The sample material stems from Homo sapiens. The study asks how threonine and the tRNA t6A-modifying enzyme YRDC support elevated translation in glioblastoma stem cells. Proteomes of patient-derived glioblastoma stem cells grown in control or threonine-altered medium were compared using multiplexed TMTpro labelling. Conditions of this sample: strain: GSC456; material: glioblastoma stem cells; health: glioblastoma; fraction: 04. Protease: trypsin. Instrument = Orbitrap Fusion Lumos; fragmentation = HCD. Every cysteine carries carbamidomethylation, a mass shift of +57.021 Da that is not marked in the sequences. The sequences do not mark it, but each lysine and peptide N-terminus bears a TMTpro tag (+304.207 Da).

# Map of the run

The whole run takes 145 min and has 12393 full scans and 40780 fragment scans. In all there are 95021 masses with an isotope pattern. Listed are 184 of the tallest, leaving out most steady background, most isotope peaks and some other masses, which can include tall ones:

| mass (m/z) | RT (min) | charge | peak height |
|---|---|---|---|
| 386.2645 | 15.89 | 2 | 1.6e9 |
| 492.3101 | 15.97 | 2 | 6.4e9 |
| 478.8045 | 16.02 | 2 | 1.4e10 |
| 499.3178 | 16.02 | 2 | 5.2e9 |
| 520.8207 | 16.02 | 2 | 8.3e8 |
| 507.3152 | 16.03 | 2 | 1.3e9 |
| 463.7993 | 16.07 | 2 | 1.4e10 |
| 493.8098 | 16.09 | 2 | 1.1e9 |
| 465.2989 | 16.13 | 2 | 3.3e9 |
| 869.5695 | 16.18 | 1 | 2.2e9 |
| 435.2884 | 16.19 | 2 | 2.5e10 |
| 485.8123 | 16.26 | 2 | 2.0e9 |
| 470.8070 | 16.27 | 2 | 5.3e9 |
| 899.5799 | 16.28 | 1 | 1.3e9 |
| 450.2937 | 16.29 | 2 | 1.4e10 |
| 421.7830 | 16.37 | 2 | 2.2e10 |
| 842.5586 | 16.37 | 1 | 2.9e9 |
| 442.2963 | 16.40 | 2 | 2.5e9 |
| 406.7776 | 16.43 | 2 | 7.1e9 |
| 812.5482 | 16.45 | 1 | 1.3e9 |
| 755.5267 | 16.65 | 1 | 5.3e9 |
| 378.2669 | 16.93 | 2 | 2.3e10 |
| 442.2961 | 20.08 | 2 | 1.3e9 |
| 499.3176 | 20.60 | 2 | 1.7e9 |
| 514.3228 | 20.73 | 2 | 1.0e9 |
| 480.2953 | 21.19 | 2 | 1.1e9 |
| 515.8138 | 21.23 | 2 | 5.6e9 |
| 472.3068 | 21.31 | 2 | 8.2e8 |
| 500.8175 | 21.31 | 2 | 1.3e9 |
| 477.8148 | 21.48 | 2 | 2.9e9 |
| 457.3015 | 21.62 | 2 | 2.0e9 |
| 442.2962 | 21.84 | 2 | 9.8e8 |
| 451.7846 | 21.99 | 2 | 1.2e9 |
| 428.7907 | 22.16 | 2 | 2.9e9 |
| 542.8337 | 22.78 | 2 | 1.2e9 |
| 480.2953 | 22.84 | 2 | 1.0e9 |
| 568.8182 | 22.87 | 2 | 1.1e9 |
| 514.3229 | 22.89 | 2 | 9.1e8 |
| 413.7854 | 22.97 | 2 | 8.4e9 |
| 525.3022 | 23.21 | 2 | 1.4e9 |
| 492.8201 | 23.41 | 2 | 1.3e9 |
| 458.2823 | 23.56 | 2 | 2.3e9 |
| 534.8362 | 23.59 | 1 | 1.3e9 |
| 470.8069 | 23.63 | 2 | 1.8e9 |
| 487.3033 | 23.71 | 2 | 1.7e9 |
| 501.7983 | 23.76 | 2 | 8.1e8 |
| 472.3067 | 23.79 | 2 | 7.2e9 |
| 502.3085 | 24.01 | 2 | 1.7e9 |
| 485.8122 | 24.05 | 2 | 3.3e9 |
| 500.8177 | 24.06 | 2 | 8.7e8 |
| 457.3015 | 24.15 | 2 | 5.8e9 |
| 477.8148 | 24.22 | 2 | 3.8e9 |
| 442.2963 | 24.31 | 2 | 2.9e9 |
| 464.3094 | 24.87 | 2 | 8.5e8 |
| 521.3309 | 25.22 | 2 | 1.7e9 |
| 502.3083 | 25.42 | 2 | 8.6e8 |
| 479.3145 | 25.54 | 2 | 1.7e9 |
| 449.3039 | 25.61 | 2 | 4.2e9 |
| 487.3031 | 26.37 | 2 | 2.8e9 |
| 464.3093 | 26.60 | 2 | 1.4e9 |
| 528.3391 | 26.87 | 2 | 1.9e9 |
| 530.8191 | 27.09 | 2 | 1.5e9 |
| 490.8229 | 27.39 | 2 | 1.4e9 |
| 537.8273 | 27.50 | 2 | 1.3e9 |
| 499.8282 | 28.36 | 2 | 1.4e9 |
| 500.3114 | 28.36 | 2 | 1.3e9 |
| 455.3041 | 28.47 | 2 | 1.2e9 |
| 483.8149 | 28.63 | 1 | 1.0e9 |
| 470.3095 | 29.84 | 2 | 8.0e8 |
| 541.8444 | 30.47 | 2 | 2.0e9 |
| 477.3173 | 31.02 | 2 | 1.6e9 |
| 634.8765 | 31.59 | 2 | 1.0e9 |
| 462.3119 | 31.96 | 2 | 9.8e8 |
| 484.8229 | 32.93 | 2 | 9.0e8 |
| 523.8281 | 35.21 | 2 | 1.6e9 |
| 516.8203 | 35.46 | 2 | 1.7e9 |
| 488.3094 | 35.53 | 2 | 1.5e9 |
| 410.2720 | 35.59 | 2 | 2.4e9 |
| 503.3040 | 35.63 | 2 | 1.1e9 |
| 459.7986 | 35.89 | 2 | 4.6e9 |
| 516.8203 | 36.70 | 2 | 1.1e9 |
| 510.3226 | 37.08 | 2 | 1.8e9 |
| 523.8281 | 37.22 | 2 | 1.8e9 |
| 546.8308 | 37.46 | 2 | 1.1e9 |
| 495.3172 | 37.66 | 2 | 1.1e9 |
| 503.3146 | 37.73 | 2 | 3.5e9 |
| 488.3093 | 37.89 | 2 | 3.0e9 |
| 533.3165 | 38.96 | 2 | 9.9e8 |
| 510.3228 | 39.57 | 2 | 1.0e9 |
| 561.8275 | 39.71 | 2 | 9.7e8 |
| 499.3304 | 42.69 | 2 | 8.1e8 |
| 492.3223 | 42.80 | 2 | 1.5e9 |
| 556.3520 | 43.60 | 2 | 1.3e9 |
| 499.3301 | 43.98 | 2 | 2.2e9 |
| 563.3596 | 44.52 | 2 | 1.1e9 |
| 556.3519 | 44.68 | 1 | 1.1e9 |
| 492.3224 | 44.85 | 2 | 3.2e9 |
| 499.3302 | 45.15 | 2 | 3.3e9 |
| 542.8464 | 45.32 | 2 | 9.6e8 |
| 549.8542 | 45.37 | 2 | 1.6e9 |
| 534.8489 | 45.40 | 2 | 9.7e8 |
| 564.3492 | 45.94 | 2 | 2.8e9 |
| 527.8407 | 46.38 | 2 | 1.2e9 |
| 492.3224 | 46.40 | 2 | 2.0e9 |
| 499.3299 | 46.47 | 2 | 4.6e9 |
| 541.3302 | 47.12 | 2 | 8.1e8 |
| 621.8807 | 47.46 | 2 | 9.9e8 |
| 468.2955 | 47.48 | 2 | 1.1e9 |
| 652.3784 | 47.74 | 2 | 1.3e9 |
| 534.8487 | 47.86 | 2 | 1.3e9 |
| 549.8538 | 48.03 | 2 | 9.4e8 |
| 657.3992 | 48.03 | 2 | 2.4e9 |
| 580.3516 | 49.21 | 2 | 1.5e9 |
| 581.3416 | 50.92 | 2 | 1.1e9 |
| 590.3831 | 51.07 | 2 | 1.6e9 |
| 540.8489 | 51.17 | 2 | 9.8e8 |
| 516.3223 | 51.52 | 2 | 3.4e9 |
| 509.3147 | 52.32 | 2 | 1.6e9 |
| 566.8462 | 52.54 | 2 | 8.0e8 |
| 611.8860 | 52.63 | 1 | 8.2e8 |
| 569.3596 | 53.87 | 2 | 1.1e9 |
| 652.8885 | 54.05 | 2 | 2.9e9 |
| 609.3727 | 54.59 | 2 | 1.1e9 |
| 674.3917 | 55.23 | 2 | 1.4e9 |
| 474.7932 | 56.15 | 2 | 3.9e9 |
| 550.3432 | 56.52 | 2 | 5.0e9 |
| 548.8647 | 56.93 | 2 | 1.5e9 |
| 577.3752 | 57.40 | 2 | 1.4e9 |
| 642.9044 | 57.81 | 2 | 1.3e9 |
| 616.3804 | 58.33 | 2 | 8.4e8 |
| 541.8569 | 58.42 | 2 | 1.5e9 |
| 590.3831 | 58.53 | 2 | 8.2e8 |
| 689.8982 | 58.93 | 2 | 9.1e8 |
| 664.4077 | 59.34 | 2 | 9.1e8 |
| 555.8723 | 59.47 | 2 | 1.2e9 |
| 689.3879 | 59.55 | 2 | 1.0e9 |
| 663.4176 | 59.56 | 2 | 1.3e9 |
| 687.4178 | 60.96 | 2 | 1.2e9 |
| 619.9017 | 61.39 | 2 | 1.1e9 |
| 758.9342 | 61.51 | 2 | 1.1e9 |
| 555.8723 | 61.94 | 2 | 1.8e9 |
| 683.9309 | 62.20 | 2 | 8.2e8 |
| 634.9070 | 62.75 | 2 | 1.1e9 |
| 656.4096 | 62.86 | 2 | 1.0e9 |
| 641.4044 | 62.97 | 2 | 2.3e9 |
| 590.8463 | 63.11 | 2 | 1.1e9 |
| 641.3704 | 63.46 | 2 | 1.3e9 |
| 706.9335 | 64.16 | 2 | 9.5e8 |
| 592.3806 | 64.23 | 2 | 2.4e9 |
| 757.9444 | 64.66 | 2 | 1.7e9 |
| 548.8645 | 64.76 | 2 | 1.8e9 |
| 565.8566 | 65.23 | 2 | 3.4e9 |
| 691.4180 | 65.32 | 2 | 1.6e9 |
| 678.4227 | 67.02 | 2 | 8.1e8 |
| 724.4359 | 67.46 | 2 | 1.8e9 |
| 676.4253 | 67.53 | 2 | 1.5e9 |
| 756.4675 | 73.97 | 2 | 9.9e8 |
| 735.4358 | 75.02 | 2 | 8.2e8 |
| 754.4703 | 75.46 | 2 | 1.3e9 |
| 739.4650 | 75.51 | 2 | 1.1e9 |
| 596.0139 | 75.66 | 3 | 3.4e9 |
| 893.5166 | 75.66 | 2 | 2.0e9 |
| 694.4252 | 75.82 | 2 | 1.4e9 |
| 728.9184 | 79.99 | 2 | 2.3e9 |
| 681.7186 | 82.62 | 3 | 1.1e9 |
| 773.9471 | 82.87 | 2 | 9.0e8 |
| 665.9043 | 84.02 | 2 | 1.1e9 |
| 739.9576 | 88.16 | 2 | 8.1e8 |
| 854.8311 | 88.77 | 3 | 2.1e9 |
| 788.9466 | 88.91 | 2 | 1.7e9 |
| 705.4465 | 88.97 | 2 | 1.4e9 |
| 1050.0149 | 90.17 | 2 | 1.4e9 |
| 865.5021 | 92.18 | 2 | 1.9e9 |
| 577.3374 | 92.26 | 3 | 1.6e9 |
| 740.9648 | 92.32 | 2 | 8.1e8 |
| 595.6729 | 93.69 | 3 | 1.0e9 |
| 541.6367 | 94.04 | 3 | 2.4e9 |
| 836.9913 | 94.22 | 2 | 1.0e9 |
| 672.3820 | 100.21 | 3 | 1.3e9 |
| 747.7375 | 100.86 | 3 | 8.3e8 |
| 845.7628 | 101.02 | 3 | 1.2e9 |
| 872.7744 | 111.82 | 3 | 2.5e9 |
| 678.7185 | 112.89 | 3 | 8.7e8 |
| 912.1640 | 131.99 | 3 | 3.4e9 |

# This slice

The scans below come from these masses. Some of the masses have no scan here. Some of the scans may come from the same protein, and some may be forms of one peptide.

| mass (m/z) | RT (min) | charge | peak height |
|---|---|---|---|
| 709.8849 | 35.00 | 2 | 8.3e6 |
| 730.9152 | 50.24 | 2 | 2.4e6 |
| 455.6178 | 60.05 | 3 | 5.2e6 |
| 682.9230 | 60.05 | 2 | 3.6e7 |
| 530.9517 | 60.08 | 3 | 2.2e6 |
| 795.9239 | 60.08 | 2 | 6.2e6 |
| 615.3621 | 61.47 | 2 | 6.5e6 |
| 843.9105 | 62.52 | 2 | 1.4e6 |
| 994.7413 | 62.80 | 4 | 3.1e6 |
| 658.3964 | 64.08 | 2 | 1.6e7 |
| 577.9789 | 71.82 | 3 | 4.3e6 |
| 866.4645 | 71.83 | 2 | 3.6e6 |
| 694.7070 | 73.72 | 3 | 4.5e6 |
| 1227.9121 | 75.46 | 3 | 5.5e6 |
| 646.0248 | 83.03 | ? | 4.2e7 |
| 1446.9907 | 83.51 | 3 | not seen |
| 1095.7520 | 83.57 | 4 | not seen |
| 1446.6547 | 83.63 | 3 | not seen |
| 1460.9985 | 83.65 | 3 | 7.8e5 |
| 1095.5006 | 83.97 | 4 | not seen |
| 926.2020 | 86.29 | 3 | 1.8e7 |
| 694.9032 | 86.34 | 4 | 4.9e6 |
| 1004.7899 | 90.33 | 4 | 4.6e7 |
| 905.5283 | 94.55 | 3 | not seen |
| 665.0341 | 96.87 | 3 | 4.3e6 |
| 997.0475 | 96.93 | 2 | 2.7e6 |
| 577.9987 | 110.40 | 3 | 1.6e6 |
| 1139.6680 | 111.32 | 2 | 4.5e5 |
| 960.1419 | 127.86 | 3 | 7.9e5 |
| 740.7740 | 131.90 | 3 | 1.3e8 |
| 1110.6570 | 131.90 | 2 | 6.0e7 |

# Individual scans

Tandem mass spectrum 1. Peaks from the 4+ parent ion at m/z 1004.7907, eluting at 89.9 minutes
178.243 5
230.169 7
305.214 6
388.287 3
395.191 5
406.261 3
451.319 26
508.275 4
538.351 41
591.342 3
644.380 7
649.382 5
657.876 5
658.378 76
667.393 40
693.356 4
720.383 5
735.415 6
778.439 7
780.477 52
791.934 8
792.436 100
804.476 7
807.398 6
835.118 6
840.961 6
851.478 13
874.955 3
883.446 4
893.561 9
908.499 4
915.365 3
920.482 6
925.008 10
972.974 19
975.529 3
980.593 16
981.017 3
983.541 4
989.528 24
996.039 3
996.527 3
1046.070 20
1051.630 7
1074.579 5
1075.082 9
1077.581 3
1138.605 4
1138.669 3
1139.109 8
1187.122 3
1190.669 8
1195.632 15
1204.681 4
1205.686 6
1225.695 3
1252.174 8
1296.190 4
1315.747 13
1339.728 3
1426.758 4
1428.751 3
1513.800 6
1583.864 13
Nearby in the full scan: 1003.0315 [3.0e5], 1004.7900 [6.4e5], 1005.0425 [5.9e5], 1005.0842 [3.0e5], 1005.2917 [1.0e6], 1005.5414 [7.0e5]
ID: TGQEYKPGNPPAEIGQNISSNSSASILESK (prob. 99%)
Assigned peaks:
792.436 → b9++
658.378 → b6++
780.477 → y4
538.351 → y2
667.393 → y3
451.319 → y1
989.528 → b13++
1046.070 → b14++
980.593 → y6
1195.632 → b17++
1315.747 → b6
1583.864 → b9
925.008 → b12++
893.561 → y5
1075.082 → b15++ isotope
1139.109 → b16++ isotope
1252.174 → b18++
1051.630 → y7
735.415 → b8++
305.214 → whole tag
840.961 → b10++
1513.800 → y12
649.382 → y3-H2O
1074.579 → b15++
395.191 → internal PPAE
720.383 → b4
1138.605 → b16++
883.446 → b5
508.275 → internal PPAEI
1426.758 → y11
1187.122 → b17-NH3++
1138.669 → y8
591.342 → b3
406.261 → b1
1339.728 → y10
1225.695 → y9
981.017 → b13-NH3++

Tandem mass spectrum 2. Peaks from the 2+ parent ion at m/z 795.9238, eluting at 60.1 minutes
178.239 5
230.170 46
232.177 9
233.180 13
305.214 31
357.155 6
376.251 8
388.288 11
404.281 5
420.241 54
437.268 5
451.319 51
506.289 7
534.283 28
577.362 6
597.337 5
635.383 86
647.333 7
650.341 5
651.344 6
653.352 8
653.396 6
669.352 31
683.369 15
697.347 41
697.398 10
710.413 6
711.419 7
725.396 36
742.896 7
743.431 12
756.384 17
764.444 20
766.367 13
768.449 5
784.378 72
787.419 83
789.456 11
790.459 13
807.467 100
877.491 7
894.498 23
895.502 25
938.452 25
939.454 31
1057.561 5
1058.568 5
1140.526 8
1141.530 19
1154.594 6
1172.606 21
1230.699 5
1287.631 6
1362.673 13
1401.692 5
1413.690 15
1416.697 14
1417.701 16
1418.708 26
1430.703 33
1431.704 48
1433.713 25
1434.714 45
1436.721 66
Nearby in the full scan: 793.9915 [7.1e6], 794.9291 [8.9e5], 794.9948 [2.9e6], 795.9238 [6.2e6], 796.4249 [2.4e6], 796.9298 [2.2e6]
ID: DNYSPGW[Oxidation]K (prob. 90%)
Assigned peaks:
807.467 → y4
635.383 → y2-H2O
784.378 → b4
420.241 → b1
451.319 → y1
697.347 → b3
669.352 → a3
305.214 → whole tag
534.283 → b2
895.502 → y5 isotope
938.452 → b6
894.498 → y5
756.384 → a4
766.367 → b4-H2O
789.456 → y4-H2O
1140.526 → b7
506.289 → a2
357.155 → internal PGW[Oxidation]
653.396 → y2
710.413 → y3
1058.568 → y6 isotope
1057.561 → y6

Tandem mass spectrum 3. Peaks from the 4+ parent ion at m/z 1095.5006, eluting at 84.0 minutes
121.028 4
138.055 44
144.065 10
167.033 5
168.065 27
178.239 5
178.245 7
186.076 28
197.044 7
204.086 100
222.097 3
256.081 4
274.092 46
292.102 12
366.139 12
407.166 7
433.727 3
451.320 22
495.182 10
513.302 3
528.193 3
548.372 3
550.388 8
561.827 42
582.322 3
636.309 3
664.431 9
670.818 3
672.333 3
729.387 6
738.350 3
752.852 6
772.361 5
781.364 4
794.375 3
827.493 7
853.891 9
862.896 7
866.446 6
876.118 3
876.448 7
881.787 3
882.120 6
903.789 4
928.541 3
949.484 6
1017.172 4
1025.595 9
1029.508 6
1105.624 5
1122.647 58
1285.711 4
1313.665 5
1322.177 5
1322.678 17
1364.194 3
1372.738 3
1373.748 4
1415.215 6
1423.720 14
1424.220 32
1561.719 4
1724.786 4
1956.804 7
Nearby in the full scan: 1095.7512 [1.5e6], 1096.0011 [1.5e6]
ID: NYFHYNQSYPPTYNVK carrying about 1736 Da of N-glycan of unsettled composition (prob. 90%)
Assigned peaks:
204.086 → ox HexNAc
1122.647 → y7
274.092 → ox NeuAc-H2O
138.055 → ox HexNAc fragment
561.827 → y7++
1424.220 → Y1++ isotope
186.076 → ox HexNAc-H2O
168.065 → ox HexNAc-2H2O
451.320 → y1
1322.678 → Y0++ isotope
1423.720 → Y1++
292.102 → ox NeuAc
366.139 → ox HexHexNAc
144.065 → ox HexNAc fragment
1025.595 → y6
664.431 → y3
550.388 → y2
827.493 → y4
882.120 → Y0+++ isotope
866.446 → b4
729.387 → b3
1029.508 → b5
1322.177 → Y0++
1105.624 → y7-NH3
1285.711 → y8
1017.172 → Y2+++
1373.748 → y9 isotope
670.818 → b8-H2O++
1372.738 → y9
636.309 → b7++
928.541 → y5
513.302 → y6++
528.193 → ox Hex2HexNAc
881.787 → Y0+++
672.333 → internal PPTYNV
433.727 → b4++
582.322 → b2

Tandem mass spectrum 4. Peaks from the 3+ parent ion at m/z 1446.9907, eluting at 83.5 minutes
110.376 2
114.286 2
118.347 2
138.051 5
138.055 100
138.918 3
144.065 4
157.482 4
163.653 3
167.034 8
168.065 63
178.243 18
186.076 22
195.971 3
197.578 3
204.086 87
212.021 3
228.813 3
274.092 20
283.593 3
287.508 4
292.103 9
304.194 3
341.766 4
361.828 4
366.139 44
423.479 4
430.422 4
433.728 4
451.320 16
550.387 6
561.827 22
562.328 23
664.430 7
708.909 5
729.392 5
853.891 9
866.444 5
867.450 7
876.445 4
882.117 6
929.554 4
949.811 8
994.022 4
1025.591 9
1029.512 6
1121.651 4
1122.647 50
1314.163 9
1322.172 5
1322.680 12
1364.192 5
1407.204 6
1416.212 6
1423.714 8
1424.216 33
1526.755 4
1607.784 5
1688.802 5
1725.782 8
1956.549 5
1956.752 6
ID: NYFHYNQSYPPTYNVK plus an N-glycan near 1696 Da; its composition is open (prob. 90%)
Assigned peaks:
138.055 → ox HexNAc fragment
204.086 → ox HexNAc
168.065 → ox HexNAc-2H2O
1122.647 → y7
366.139 → ox HexHexNAc
562.328 → y7++ isotope
561.827 → y7++
186.076 → ox HexNAc-H2O
451.320 → y1
1322.680 → Y0++ isotope
1025.591 → y6
1423.714 → Y1++
664.430 → y3
1029.512 → b5
550.387 → y2
1322.172 → Y0++
729.392 → b3
866.444 → b4
144.065 → ox HexNAc fragment
433.728 → b4++

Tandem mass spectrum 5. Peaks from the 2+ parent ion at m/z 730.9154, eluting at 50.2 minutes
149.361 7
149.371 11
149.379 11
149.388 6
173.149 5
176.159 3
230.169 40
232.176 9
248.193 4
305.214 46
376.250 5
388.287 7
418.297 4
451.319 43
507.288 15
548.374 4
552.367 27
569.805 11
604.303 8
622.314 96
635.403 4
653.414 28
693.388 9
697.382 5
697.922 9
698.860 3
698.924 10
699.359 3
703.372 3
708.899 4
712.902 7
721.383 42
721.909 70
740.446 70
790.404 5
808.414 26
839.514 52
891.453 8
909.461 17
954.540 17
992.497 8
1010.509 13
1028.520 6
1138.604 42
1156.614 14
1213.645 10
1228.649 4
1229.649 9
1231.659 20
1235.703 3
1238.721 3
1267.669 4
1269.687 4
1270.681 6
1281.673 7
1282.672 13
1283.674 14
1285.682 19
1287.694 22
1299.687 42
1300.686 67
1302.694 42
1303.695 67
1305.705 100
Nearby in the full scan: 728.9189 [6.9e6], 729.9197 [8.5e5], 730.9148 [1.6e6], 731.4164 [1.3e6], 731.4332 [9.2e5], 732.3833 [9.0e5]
ID: W[Oxidation]DVSTTK (prob. 90%)
Assigned peaks:
622.314 → b2
721.909 → parent-H2O++
740.446 → y4
839.514 → y5
305.214 → whole tag
451.319 → y1
721.383 → b3
653.414 → y3
552.367 → y2
808.414 → b4
954.540 → y6
909.461 → b5
507.288 → b1
1010.509 → b6
693.388 → a3
891.453 → b5-H2O
992.497 → b6-H2O
604.303 → b2-H2O
790.404 → b4-H2O
635.403 → y3-H2O
703.372 → b3-H2O

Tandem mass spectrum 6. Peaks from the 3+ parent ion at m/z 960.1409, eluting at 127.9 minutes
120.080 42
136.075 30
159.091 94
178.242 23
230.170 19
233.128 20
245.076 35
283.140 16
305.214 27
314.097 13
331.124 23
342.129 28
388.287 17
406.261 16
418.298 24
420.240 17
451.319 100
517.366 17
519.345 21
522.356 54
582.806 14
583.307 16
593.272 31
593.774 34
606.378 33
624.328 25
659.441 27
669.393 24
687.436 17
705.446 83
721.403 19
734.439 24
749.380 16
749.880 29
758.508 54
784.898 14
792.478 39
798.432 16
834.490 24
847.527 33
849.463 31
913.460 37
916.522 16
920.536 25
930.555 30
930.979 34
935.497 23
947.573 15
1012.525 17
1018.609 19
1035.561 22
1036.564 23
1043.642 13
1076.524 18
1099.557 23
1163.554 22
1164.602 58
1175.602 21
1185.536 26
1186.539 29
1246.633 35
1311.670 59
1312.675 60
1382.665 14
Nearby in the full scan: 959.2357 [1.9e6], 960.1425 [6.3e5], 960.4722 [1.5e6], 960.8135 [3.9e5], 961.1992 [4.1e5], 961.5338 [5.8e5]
ID: TLSVSQDEFWAFSYDEM[Oxidation]AK (prob. 99%)
Assigned peaks:
451.319 → y1
159.091 → Imm-W
705.446 → b4
1312.675 → b9 isotope
1311.670 → b9
1164.602 → b8
522.356 → y2
120.080 → Imm-F
792.478 → b5
913.460 → y5
245.076 → internal DE
1246.633 → y8-CH4SO
606.378 → b3
849.463 → y5-CH4SO
136.075 → Imm-Y
305.214 → whole tag
920.536 → b6
734.439 → y4-CH4SO
669.393 → y3
1099.557 → y7-CH4SO
1036.564 → b7 isotope
331.124 → internal SQD
1163.554 → y7
1035.561 → b7
519.345 → b2
1076.524 → y6
687.436 → b4-H2O
1012.525 → y6-CH4SO
798.432 → y4
406.261 → b1

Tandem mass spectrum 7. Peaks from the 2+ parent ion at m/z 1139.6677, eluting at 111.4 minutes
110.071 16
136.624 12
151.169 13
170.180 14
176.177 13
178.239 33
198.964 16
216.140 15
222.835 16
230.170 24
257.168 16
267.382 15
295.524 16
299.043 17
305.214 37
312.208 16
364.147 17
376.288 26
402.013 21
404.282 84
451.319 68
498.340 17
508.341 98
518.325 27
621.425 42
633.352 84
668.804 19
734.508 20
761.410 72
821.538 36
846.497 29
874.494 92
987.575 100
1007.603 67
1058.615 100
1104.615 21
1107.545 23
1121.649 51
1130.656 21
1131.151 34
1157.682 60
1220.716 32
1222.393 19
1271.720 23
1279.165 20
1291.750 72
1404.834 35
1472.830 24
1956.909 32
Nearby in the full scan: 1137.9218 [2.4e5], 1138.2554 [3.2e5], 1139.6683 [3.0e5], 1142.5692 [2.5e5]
ID: VNDQLIAVNGESLLGK (prob. 99%)
Assigned peaks:
987.575 → b6
1058.615 → b7
508.341 → y2
874.494 → b5
633.352 → b3
404.282 → b1
1291.750 → y10
761.410 → b4
451.319 → y1
1007.603 → y7
1157.682 → b8
1121.649 → y8
621.425 → y3
305.214 → whole tag
821.538 → y5
1404.834 → y11
1131.151 → parent-NH3++
1220.716 → y9
846.497 → a5
518.325 → b2
376.288 → a1
1271.720 → b9
1104.615 → y8-NH3
1130.656 → parent-H2O++
734.508 → y4

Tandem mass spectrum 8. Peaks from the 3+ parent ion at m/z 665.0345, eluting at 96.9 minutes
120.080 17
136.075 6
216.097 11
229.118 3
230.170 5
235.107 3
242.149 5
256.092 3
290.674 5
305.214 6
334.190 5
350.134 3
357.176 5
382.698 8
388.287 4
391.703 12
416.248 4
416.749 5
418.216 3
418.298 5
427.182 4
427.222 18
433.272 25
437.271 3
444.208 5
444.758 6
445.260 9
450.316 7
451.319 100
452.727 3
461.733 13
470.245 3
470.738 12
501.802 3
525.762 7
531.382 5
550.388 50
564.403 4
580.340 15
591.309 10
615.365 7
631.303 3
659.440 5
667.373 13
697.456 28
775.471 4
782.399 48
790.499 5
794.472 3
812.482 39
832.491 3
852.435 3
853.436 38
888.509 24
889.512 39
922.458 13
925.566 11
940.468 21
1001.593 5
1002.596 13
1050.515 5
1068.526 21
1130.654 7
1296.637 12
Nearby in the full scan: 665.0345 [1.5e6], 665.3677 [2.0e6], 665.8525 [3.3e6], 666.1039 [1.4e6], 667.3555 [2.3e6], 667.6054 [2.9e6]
ID: QFSDASQLDFVK (prob. 99%)
Assigned peaks:
451.319 → y1
550.388 → y2
782.399 → b4
812.482 → y4
853.436 → b5
697.456 → y3
433.272 → b1
940.468 → b6
1068.526 → b7
120.080 → Imm-F
580.340 → b2
922.458 → b6-H2O
667.373 → b3
1296.637 → b9
925.566 → y5
216.097 → internal SQ
305.214 → whole tag
1050.515 → b7-H2O
444.208 → internal SQLD
357.176 → internal QLD
242.149 → internal QL
350.134 → internal FSD
794.472 → y4-H2O
235.107 → internal FS
229.118 → internal LD

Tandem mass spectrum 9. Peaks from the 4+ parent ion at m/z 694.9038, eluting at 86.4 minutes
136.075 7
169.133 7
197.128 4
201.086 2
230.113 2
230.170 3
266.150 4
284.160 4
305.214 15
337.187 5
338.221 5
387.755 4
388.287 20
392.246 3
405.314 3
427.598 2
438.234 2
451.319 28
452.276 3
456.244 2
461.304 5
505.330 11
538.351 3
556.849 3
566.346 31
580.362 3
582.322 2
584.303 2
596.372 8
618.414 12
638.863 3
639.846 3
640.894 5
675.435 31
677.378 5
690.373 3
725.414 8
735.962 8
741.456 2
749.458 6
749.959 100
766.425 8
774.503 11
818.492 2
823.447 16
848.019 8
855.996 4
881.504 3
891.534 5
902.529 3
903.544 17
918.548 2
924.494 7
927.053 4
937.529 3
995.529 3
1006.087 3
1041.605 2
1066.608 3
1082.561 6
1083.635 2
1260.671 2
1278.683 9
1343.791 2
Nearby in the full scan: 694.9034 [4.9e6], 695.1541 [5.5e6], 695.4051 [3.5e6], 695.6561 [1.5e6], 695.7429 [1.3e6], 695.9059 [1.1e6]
ID: SLIGVEYKPVSATGAEDK (prob. 99%)
Assigned peaks:
749.959 → b8++
566.346 → y2
675.435 → b4
451.319 → y1
903.544 → b6
823.447 → y5
305.214 → whole tag
618.414 → b3
774.503 → b5
505.330 → b2
1278.683 → y10
725.414 → internal EYK
848.019 → b10++
766.425 → y4
596.372 → internal YK
169.133 → internal PV-CO
136.075 → Imm-Y
924.494 → y6
1082.561 → y8
677.378 → y3-H2O
891.534 → b11++
284.160 → internal PVS
197.128 → internal PV
266.150 → internal PVS-H2O
855.996 → y11++
927.053 → b12++
1066.608 → b7
995.529 → y7
392.246 → b1
937.529 → y12++
639.846 → y10++
1006.087 → b14++
918.548 → b12-NH3++
1260.671 → y10-H2O
1041.605 → b15++
201.086 → internal AE
230.113 → internal ATG
456.244 → internal PVSAT

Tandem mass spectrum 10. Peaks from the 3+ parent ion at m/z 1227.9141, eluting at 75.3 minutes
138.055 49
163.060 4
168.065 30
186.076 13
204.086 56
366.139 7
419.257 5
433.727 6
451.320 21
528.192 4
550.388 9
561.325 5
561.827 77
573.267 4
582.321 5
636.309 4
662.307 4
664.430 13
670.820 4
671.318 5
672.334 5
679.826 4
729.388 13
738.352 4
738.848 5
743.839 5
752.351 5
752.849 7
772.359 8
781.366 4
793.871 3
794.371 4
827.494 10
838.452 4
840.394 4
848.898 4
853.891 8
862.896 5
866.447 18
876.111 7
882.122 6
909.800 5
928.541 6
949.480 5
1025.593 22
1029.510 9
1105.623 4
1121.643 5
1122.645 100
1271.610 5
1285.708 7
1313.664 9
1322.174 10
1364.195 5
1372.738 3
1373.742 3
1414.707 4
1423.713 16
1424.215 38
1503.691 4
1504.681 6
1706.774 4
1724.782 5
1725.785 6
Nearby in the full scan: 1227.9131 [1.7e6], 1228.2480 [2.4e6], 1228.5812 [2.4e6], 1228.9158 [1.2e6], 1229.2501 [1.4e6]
ID: NYFHYNQSYPPTYNVK carrying about 1038 Da of N-glycan of unsettled composition (prob. 90%)
Assigned peaks:
1122.645 → y7
561.827 → y7++
204.086 → ox HexNAc
138.055 → ox HexNAc fragment
1424.215 → Y1++ isotope
168.065 → ox HexNAc-2H2O
1025.593 → y6
451.320 → y1
866.447 → b4
1423.713 → Y1++
729.388 → b3
186.076 → ox HexNAc-H2O
664.430 → y3
827.494 → y4
1322.174 → Y0++
550.388 → y2
1029.510 → b5
752.849 → b9-NH3++
366.139 → ox HexHexNAc
1285.708 → y8
928.541 → y5
1504.681 → b9-NH3
433.727 → b4++
582.321 → b2
949.480 → y13-NH3++
752.351 → b9-H2O++
419.257 → b1
671.318 → b8-NH3++
672.334 → internal PPTYNV
1271.610 → b7
636.309 → b7++
838.452 → a4
670.820 → b8-H2O++
679.826 → b8++
573.267 → internal PPTYN
1105.623 → y7-NH3
1503.691 → b9-H2O
528.192 → ox Hex2HexNAc
1373.742 → y9 isotope
1372.738 → y9

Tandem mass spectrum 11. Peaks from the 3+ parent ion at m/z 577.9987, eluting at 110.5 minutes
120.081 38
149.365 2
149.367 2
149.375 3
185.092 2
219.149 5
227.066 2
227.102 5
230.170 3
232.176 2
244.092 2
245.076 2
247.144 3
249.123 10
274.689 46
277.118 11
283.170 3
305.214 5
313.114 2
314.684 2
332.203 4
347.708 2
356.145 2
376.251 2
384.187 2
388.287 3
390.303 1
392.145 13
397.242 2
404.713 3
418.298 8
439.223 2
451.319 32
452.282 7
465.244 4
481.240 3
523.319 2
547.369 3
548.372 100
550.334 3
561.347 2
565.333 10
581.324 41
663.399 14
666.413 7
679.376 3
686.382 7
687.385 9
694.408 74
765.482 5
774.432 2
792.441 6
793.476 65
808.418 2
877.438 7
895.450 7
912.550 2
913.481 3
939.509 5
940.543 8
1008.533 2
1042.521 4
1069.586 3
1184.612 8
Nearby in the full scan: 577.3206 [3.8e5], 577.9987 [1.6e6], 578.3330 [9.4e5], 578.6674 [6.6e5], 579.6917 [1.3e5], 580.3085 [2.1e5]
ID: FEIVFEDPK (prob. 99%)
Assigned peaks:
548.372 → y2
694.408 → b3
793.476 → b4
274.689 → y2++
581.324 → b2
120.081 → Imm-F
451.319 → y1
663.399 → y3
392.145 → internal FED
277.118 → internal FE
249.123 → internal FE-CO
1184.612 → b7
940.543 → b5
666.413 → a3
452.282 → b1
792.441 → y4
219.149 → internal VF-CO
305.214 → whole tag
765.482 → a4
939.509 → y5
332.203 → y3++
1069.586 → b6
247.144 → internal VF
912.550 → a5
774.432 → y4-H2O
227.066 → internal ED-H2O
245.076 → internal ED

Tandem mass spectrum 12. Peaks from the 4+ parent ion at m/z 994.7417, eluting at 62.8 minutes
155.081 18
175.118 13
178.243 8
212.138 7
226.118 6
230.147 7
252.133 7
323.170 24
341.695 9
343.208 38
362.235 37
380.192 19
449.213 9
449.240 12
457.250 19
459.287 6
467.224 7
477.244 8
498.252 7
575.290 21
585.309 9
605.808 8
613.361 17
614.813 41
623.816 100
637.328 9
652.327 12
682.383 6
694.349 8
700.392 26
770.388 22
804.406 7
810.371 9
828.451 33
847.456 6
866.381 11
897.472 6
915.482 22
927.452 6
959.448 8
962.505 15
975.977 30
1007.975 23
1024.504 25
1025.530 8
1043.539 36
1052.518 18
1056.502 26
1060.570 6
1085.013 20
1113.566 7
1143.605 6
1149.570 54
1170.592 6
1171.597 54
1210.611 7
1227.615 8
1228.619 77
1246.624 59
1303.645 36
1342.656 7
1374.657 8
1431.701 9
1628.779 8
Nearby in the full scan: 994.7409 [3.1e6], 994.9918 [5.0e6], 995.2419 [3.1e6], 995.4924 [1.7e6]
ID: GPPGSQSQQGPPQGSLGPPPQGGM[Oxidation]QGPPGPQGQQNPAR (prob. 99%)
Assigned peaks:
623.816 → y12++
1228.619 → b10
1246.624 → y12
1171.597 → b9
1149.570 → y11
343.208 → y3
362.235 → b1
1303.645 → y13
1043.539 → b8
828.451 → b6
975.977 → y20-CH4SO++
1056.502 → y21++
700.392 → b5
1024.504 → y21-CH4SO++
323.170 → internal PPQ
1007.975 → y20++
915.482 → b7
770.388 → y7
575.290 → y11++
1085.013 → y22++
380.192 → internal QGPP
457.250 → y4
1052.518 → y10
155.081 → internal PG
613.361 → b4
175.118 → y1
652.327 → y13++
585.309 → y5
1431.701 → y14
959.448 → y19++
1628.779 → y17-CH4SO
477.244 → internal PPPQG
1374.657 → y28++
1025.530 → b8-H2O
1342.656 → y28-CH4SO++
252.133 → internal PPG
1210.611 → b10-H2O
467.224 → internal PPGSQ
498.252 → y9++
226.118 → internal PQ
459.287 → b2
1143.605 → a9
682.383 → b5-H2O
897.472 → b7-H2O
927.452 → y19-CH4SO++

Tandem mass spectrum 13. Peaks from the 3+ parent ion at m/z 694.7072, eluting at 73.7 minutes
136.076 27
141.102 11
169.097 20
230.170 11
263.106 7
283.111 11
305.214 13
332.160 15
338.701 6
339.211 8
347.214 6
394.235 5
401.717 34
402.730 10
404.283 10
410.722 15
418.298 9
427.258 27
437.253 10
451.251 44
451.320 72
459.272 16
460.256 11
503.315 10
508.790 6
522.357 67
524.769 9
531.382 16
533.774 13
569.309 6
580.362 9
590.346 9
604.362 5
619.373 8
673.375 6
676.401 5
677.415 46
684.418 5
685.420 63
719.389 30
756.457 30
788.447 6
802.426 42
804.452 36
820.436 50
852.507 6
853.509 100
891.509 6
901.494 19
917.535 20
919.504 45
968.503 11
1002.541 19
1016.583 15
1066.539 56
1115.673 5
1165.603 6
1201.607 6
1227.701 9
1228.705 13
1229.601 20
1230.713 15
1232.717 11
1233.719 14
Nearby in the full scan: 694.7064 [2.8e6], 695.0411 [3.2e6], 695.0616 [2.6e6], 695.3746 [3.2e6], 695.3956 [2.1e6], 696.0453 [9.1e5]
ID: PTSETVM[Oxidation]YPAYAK (prob. 99%)
Assigned peaks:
853.509 → y5
451.320 → y1
522.357 → y2
685.420 → y3
1066.539 → b7
820.436 → b5
919.504 → b6
802.426 → b5-H2O
719.389 → b4
756.457 → y4
427.258 → y5++
136.076 → Imm-Y
169.097 → internal PA
1229.601 → b8
1002.541 → b7-CH4SO
901.494 → b6-H2O
332.160 → internal YPA
305.214 → whole tag
141.102 → internal PA-CO
503.315 → b2
590.346 → b3
673.375 → parent-CH4SO+++
1201.607 → a8
1165.603 → b8-CH4SO
891.509 → a6
508.790 → y6++

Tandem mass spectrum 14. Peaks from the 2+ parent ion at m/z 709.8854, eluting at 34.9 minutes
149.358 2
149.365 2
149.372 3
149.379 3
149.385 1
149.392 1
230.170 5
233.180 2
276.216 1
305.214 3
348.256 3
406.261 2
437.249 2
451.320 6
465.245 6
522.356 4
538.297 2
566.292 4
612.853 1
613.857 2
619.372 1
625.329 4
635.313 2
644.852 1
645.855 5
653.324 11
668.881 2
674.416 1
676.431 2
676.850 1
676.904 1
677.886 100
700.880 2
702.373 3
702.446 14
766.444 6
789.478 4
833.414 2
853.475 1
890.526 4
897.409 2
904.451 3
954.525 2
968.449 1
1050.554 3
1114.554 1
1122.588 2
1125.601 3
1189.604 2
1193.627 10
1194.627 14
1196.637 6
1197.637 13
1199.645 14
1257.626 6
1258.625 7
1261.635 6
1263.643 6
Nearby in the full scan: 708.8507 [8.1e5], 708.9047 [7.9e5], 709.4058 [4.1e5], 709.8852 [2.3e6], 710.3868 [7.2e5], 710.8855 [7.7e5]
ID: CTSPM[Oxidation]AK (prob. 98%)
Assigned peaks:
677.886 → parent-CH4SO++
702.446 → y4-CH4SO
653.324 → b3
766.444 → y4
465.245 → b1
451.320 → y1
566.292 → b2
789.478 → y5-CH4SO
890.526 → y6-CH4SO
625.329 → a3
522.356 → y2
904.451 → b6-CH4SO
305.214 → whole tag
437.249 → a1
635.313 → b3-H2O
833.414 → b5-CH4SO
700.880 → parent-H2O++
538.297 → a2
954.525 → y6
897.409 → b5
968.449 → b6
853.475 → y5

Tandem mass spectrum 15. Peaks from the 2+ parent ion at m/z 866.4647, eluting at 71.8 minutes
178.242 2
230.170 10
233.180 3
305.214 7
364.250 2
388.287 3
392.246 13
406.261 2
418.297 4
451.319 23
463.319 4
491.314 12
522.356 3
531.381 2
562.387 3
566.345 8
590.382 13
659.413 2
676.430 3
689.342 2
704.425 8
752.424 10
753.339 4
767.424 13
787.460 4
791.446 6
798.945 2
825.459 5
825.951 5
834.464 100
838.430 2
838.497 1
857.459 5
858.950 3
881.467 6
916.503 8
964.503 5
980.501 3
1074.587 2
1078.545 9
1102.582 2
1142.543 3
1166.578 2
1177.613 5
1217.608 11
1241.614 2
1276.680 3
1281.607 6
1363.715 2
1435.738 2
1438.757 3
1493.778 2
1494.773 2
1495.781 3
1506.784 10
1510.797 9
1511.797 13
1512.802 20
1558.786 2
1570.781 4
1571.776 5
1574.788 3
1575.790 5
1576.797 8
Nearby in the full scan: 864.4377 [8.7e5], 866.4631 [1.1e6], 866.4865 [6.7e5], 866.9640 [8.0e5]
ID: SVVNM[Oxidation]EWDK (prob. 99%)
Assigned peaks:
834.464 → parent-CH4SO++
451.319 → y1
590.382 → b3
392.246 → b1
491.314 → b2
1217.608 → b8-CH4SO
752.424 → y3
1078.545 → y6-CH4SO
704.425 → b4
566.345 → y2
916.503 → b6-CH4SO
305.214 → whole tag
881.467 → y4
1281.607 → b8
964.503 → y5-CH4SO
857.459 → parent-H2O++
1177.613 → y7-CH4SO
463.319 → a2
787.460 → b5-CH4SO
1142.543 → y6
980.501 → b6
676.430 → a4
562.387 → a3
1276.680 → y8-CH4SO
1102.582 → b7-CH4SO
1166.578 → b7
1241.614 → y7
364.250 → a1

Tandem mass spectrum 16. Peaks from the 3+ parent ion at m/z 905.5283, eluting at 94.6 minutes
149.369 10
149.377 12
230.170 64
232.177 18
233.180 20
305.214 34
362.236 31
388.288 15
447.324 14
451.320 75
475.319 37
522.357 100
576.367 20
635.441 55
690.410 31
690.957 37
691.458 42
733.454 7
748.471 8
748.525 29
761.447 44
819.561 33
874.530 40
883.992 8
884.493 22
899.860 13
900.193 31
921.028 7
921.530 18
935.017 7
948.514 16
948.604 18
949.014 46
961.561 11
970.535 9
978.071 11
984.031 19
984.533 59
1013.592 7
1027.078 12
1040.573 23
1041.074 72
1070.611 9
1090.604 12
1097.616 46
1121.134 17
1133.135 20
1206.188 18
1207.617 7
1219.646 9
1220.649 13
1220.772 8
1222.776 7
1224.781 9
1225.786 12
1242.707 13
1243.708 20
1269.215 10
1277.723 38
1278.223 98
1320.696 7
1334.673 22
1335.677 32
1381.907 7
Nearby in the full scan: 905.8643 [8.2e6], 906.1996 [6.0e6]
ID: GITNALSEEDKEALIAK (prob. 99%)
Assigned peaks:
522.357 → y2
451.320 → y1
635.441 → y3
761.447 → b5
691.458 → y7++ isotope
874.530 → b6
690.957 → y7++
475.319 → b2
305.214 → whole tag
819.561 → y5
1335.677 → b10 isotope
690.410 → b4
900.193 → parent-NH3+++ isotope
362.236 → b1
748.525 → y4
1040.573 → b14++
1334.673 → b10
576.367 → b3
984.031 → b13++
948.604 → y6
948.514 → b12++
447.324 → a2
899.860 → parent-NH3+++
1090.604 → b8
961.561 → b7
1219.646 → b9
883.992 → b11++
748.471 → y8++
733.454 → a5
921.028 → y11++

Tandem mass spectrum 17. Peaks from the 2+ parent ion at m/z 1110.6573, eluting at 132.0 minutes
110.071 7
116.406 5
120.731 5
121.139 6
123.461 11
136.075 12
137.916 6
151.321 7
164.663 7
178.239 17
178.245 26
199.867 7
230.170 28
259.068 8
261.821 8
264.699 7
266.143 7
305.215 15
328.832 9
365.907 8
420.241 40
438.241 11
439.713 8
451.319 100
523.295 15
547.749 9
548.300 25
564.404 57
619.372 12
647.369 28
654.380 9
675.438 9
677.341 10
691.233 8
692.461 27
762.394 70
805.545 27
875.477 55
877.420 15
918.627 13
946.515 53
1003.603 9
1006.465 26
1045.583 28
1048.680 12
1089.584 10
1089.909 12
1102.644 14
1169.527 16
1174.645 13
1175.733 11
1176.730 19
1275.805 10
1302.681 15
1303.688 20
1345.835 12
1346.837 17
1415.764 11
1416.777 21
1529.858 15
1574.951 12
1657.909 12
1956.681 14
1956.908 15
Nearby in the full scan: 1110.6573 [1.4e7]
ID: DQVDIAVQELLQLK (prob. 99%)
Assigned peaks:
451.319 → y1
762.394 → b4
564.404 → y2
875.477 → b5
946.515 → b6
420.241 → b1
647.369 → b3
1045.583 → b7
692.461 → y3
805.545 → y4
548.300 → b2
1303.688 → b9 isotope
1346.837 → y9 isotope
305.215 → whole tag
1302.681 → b9
918.627 → y5
1345.835 → y9
619.372 → a3
1415.764 → b10
1175.733 → y7
675.438 → y3-NH3

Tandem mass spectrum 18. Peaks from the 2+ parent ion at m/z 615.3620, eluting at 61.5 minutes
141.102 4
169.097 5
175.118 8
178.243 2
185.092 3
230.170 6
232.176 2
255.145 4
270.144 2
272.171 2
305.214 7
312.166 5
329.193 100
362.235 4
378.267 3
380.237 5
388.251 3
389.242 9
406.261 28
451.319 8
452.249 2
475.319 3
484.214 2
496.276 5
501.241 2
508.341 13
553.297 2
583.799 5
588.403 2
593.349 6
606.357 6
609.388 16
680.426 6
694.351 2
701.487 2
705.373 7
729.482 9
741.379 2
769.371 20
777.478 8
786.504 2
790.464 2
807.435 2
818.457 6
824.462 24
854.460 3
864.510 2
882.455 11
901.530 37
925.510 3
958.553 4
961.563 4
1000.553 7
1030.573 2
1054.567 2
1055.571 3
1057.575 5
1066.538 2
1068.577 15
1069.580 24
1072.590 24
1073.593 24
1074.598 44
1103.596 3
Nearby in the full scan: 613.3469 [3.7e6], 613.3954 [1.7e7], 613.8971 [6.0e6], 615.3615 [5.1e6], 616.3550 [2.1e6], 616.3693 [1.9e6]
ID: TPLLGDGPR (prob. 99%)
Assigned peaks:
329.193 → y3
901.530 → b6
406.261 → b1
824.462 → y8
729.482 → b4
175.118 → y1
305.214 → whole tag
606.357 → parent-H2O++
312.166 → y3-NH3
496.276 → internal PLLGD
255.145 → y2-NH3
958.553 → b7
378.267 → a1
475.319 → a2
786.504 → b5
807.435 → y8-NH3
501.241 → y5
553.297 → internal PLLGDG
484.214 → y5-NH3
701.487 → a4
588.403 → a3
272.171 → y2

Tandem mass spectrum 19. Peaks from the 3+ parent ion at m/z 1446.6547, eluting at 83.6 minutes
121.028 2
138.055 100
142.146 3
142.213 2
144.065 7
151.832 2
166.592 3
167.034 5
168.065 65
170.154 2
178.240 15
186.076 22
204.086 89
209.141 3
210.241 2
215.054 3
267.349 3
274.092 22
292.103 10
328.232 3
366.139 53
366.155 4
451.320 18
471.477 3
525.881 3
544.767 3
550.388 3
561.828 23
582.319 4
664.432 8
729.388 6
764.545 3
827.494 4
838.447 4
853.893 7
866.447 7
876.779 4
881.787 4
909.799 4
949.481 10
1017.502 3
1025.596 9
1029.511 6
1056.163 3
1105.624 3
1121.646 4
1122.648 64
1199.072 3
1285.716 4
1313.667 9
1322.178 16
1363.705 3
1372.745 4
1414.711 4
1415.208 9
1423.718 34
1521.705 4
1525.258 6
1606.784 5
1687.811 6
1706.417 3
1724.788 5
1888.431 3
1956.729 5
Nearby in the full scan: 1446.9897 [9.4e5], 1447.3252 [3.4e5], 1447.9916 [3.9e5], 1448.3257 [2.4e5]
ID: NYFHYNQSYPPTYNVK, glycosylated (about 1695 Da of glycan, composition uncertain) (prob. 90%)
Assigned peaks:
138.055 → ox HexNAc fragment
204.086 → ox HexNAc
168.065 → ox HexNAc-2H2O
1122.648 → y7
366.139 → ox HexHexNAc
1423.718 → Y1++
561.828 → y7++
186.076 → ox HexNAc-H2O
274.092 → ox NeuAc-H2O
451.320 → y1
1322.178 → Y0++
292.103 → ox NeuAc
949.481 → y13-NH3++
1025.596 → y6
664.432 → y3
144.065 → ox HexNAc fragment
866.447 → b4
1525.258 → Y2++
729.388 → b3
1029.511 → b5
1372.745 → y9
881.787 → Y0+++
582.319 → b2
1521.705 → b9
1285.716 → y8
827.494 → y4
1105.624 → y7-NH3
550.388 → y2

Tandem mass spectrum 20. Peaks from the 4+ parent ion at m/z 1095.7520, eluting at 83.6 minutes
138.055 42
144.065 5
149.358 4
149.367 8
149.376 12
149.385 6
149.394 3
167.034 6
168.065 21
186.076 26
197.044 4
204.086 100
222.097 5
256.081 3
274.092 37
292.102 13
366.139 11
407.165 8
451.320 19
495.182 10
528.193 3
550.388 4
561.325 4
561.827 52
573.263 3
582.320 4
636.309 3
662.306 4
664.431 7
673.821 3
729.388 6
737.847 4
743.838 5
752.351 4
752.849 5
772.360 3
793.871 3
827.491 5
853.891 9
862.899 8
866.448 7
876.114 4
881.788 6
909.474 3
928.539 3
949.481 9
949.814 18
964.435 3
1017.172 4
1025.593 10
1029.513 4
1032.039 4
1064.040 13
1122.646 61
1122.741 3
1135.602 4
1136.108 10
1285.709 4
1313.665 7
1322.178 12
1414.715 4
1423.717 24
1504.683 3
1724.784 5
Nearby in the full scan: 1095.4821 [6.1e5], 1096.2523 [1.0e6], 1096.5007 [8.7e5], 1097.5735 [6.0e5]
ID: NYFHYNQSYPPTYNVK with an N-glycan of about 1737 Da, composition not settled (prob. 90%)
Assigned peaks:
204.086 → ox HexNAc
1122.646 → y7
561.827 → y7++
138.055 → ox HexNAc fragment
186.076 → ox HexNAc-H2O
1423.717 → Y1++
168.065 → ox HexNAc-2H2O
451.320 → y1
1322.178 → Y0++
366.139 → ox HexHexNAc
1025.593 → y6
949.481 → y13-NH3++
866.448 → b4
664.431 → y3
881.788 → Y0+++
729.388 → b3
144.065 → ox HexNAc fragment
752.849 → b9-NH3++
827.491 → y4
550.388 → y2
1285.709 → y8
1017.172 → Y2+++
752.351 → b9-H2O++
1029.513 → b5
582.320 → b2
928.539 → y5
528.193 → ox Hex2HexNAc
1504.683 → b9-NH3
573.263 → internal PPTYN
636.309 → b7++

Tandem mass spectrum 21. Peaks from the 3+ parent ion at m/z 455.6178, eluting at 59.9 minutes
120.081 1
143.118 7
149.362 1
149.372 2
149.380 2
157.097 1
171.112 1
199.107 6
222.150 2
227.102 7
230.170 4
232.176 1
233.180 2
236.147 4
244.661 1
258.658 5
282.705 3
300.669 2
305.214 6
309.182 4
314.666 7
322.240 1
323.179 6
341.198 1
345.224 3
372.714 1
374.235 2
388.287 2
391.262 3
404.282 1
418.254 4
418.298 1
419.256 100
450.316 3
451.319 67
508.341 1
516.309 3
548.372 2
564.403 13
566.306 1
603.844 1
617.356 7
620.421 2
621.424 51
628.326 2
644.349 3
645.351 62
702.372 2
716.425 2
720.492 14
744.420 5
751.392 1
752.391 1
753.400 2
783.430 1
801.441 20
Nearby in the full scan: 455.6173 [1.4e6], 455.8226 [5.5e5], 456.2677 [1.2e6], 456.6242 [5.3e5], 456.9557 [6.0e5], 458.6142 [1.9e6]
ID: NPEVGLK (prob. 99%)
Assigned peaks:
419.256 → b1
451.319 → y1
645.351 → b3
621.424 → y3
801.441 → b5
720.492 → y4
564.403 → y2
143.118 → internal GL-CO
617.356 → a3
227.102 → internal PE
199.107 → internal PE-CO
305.214 → whole tag
744.420 → b4
391.262 → a1
282.705 → y2++
516.309 → b2
716.425 → a4
628.326 → b3-NH3
171.112 → internal GL
157.097 → internal VG
783.430 → b5-H2O

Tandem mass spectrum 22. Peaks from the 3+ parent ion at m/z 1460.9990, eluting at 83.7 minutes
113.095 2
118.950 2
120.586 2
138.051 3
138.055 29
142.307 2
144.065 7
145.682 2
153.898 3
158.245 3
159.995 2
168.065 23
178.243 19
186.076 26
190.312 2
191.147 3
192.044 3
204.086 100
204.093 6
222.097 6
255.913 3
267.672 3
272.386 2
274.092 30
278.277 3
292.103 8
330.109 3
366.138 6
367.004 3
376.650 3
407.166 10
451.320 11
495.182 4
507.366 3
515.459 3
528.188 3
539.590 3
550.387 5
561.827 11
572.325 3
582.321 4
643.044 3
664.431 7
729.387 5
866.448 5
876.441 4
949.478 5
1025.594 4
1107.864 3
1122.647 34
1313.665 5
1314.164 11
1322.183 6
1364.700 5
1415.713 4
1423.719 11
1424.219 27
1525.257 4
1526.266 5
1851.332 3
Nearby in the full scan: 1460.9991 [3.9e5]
ID: NYFHYNQSYPPTYNVK plus an N-glycan near 1737 Da; its composition is open, taking the precursor as the M+1 isotope peak (prob. 90%)
Assigned peaks:
204.086 → ox HexNAc
1122.647 → y7
138.055 → ox HexNAc fragment
1424.219 → Y1++ isotope
186.076 → ox HexNAc-H2O
168.065 → ox HexNAc-2H2O
451.320 → y1
561.827 → y7++
1423.719 → Y1++
144.065 → ox HexNAc fragment
664.431 → y3
1322.183 → Y0++
366.138 → ox HexHexNAc
729.387 → b3
866.448 → b4
550.387 → y2
949.478 → y13-NH3++
582.321 → b2
1025.594 → y6
1525.257 → Y2++
528.188 → ox Hex2HexNAc

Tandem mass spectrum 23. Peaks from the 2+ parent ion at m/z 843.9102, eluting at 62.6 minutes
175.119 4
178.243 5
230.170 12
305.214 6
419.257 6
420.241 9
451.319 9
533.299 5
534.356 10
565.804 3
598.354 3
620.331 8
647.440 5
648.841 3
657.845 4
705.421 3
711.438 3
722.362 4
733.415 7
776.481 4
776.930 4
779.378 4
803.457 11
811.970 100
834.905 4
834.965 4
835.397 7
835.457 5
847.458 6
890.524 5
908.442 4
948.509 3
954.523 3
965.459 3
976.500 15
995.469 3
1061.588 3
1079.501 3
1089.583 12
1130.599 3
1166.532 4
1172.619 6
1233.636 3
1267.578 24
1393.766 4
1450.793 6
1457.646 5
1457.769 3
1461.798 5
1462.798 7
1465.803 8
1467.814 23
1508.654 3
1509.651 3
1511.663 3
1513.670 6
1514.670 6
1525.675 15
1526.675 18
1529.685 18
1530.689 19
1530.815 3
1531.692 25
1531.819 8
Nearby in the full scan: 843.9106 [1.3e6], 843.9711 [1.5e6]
ID: DTSNWSNQFQR (prob. 90%)
Assigned peaks:
1267.578 → y10
420.241 → b1
835.397 → parent-NH3++
305.214 → whole tag
834.905 → parent-H2O++
722.362 → b4
1166.532 → y9
779.378 → y6
908.442 → b5
175.119 → y1
1079.501 → y8
965.459 → y7
995.469 → b6
Likely interfering peptide: NNSLNELM[Oxidation]K (2+, m/z 843.97): y1 451.319, b2 533.299, y2 598.354, b3 620.331, y3 711.438, b4 733.415, b5 847.458, y5 954.523, b6 976.500, b7 1089.583

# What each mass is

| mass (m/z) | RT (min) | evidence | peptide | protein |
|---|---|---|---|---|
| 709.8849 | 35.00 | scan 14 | CTSPM[Oxidation]AK | LIPA |
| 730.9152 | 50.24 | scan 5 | W[Oxidation]DVSTTK | EPRS1 |
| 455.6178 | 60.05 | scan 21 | NPEVGLK | EPRS1 |
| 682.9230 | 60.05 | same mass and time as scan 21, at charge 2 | NPEVGLK | EPRS1 |
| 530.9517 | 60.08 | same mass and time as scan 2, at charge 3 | DNYSPGW[Oxidation]K | EPRS1 |
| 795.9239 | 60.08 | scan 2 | DNYSPGW[Oxidation]K | EPRS1 |
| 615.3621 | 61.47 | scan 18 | TPLLGDGPR | WDR33 |
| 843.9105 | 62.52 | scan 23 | DTSNWSNQFQR | PARD3 |
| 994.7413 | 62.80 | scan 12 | GPPGSQSQQGPPQGSLGPPPQGGM[Oxidation]QGPPGPQGQQNPAR | WDR33 |
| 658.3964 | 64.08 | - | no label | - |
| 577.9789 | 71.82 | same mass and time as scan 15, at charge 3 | SVVNM[Oxidation]EWDK | EPRS1 |
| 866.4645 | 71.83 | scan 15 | SVVNM[Oxidation]EWDK | EPRS1 |
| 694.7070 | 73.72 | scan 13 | PTSETVM[Oxidation]YPAYAK | EPRS1 |
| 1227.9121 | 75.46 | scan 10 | NYFHYNQSYPPTYNVK with an N-glycan of about 1038 Da, composition not settled | LIPA |
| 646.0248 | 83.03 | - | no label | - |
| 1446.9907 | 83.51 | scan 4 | NYFHYNQSYPPTYNVK carrying about 1696 Da of N-glycan of unsettled composition | LIPA |
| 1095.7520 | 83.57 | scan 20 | NYFHYNQSYPPTYNVK, glycosylated (about 1737 Da of glycan, composition uncertain) | LIPA |
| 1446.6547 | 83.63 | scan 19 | NYFHYNQSYPPTYNVK with an N-glycan of about 1695 Da, composition not settled | LIPA |
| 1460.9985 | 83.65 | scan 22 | NYFHYNQSYPPTYNVK plus an N-glycan near 1737 Da; its composition is open, taking the precursor as the M+1 isotope peak | LIPA |
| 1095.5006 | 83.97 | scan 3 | NYFHYNQSYPPTYNVK plus an N-glycan near 1736 Da; its composition is open | LIPA |
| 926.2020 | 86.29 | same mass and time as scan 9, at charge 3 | SLIGVEYKPVSATGAEDK | EPRS1 |
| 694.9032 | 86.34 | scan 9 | SLIGVEYKPVSATGAEDK | EPRS1 |
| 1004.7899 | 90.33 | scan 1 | TGQEYKPGNPPAEIGQNISSNSSASILESK | EPRS1 |
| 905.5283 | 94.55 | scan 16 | GITNALSEEDKEALIAK | EPRS1 |
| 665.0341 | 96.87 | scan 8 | QFSDASQLDFVK | PARD3 |
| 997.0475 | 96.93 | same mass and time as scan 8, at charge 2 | QFSDASQLDFVK | PARD3 |
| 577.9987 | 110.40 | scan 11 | FEIVFEDPK | EPRS1 |
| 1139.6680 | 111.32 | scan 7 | VNDQLIAVNGESLLGK | PARD3 |
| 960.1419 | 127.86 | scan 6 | TLSVSQDEFWAFSYDEM[Oxidation]AK | LIPA |
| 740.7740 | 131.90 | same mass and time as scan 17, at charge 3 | DQVDIAVQELLQLK | EPRS1 |
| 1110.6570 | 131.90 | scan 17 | DQVDIAVQELLQLK | EPRS1 |

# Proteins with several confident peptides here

- Scans 1, 2, 5, 9, 11, 13, 15, 16, 17 and 21: 10 peptides of Bifunctional glutamate/proline--tRNA ligase (EPRS1, P07814). These scans cover residues 167-173, 483-491, 536-542, 795-824, 926-939, 944-961, 1120-1132, 1252-1260, 1310-1326 and 1347-1354 of its 1512 residues.
- Scans 3, 4, 6, 10, 14, 19, 20 and 22: 3 peptides of Lysosomal acid lipase/cholesteryl ester hydrolase (LIPA, P38571). These scans cover residues 131-149, 209-215 and 316-331 of its 399 residues.
- Scans 7, 8 and 23: 3 peptides of Partitioning defective 3 homolog (PARD3, Q8TEW0). These scans cover residues 205-215, 638-653 and 835-846 of its 1356 residues.
- Scans 12 and 18: 2 peptides of pre-mRNA 3' end processing protein WDR33 (WDR33, Q9C0J8). These scans cover residues 854-891 and 907-915 of its 1336 residues.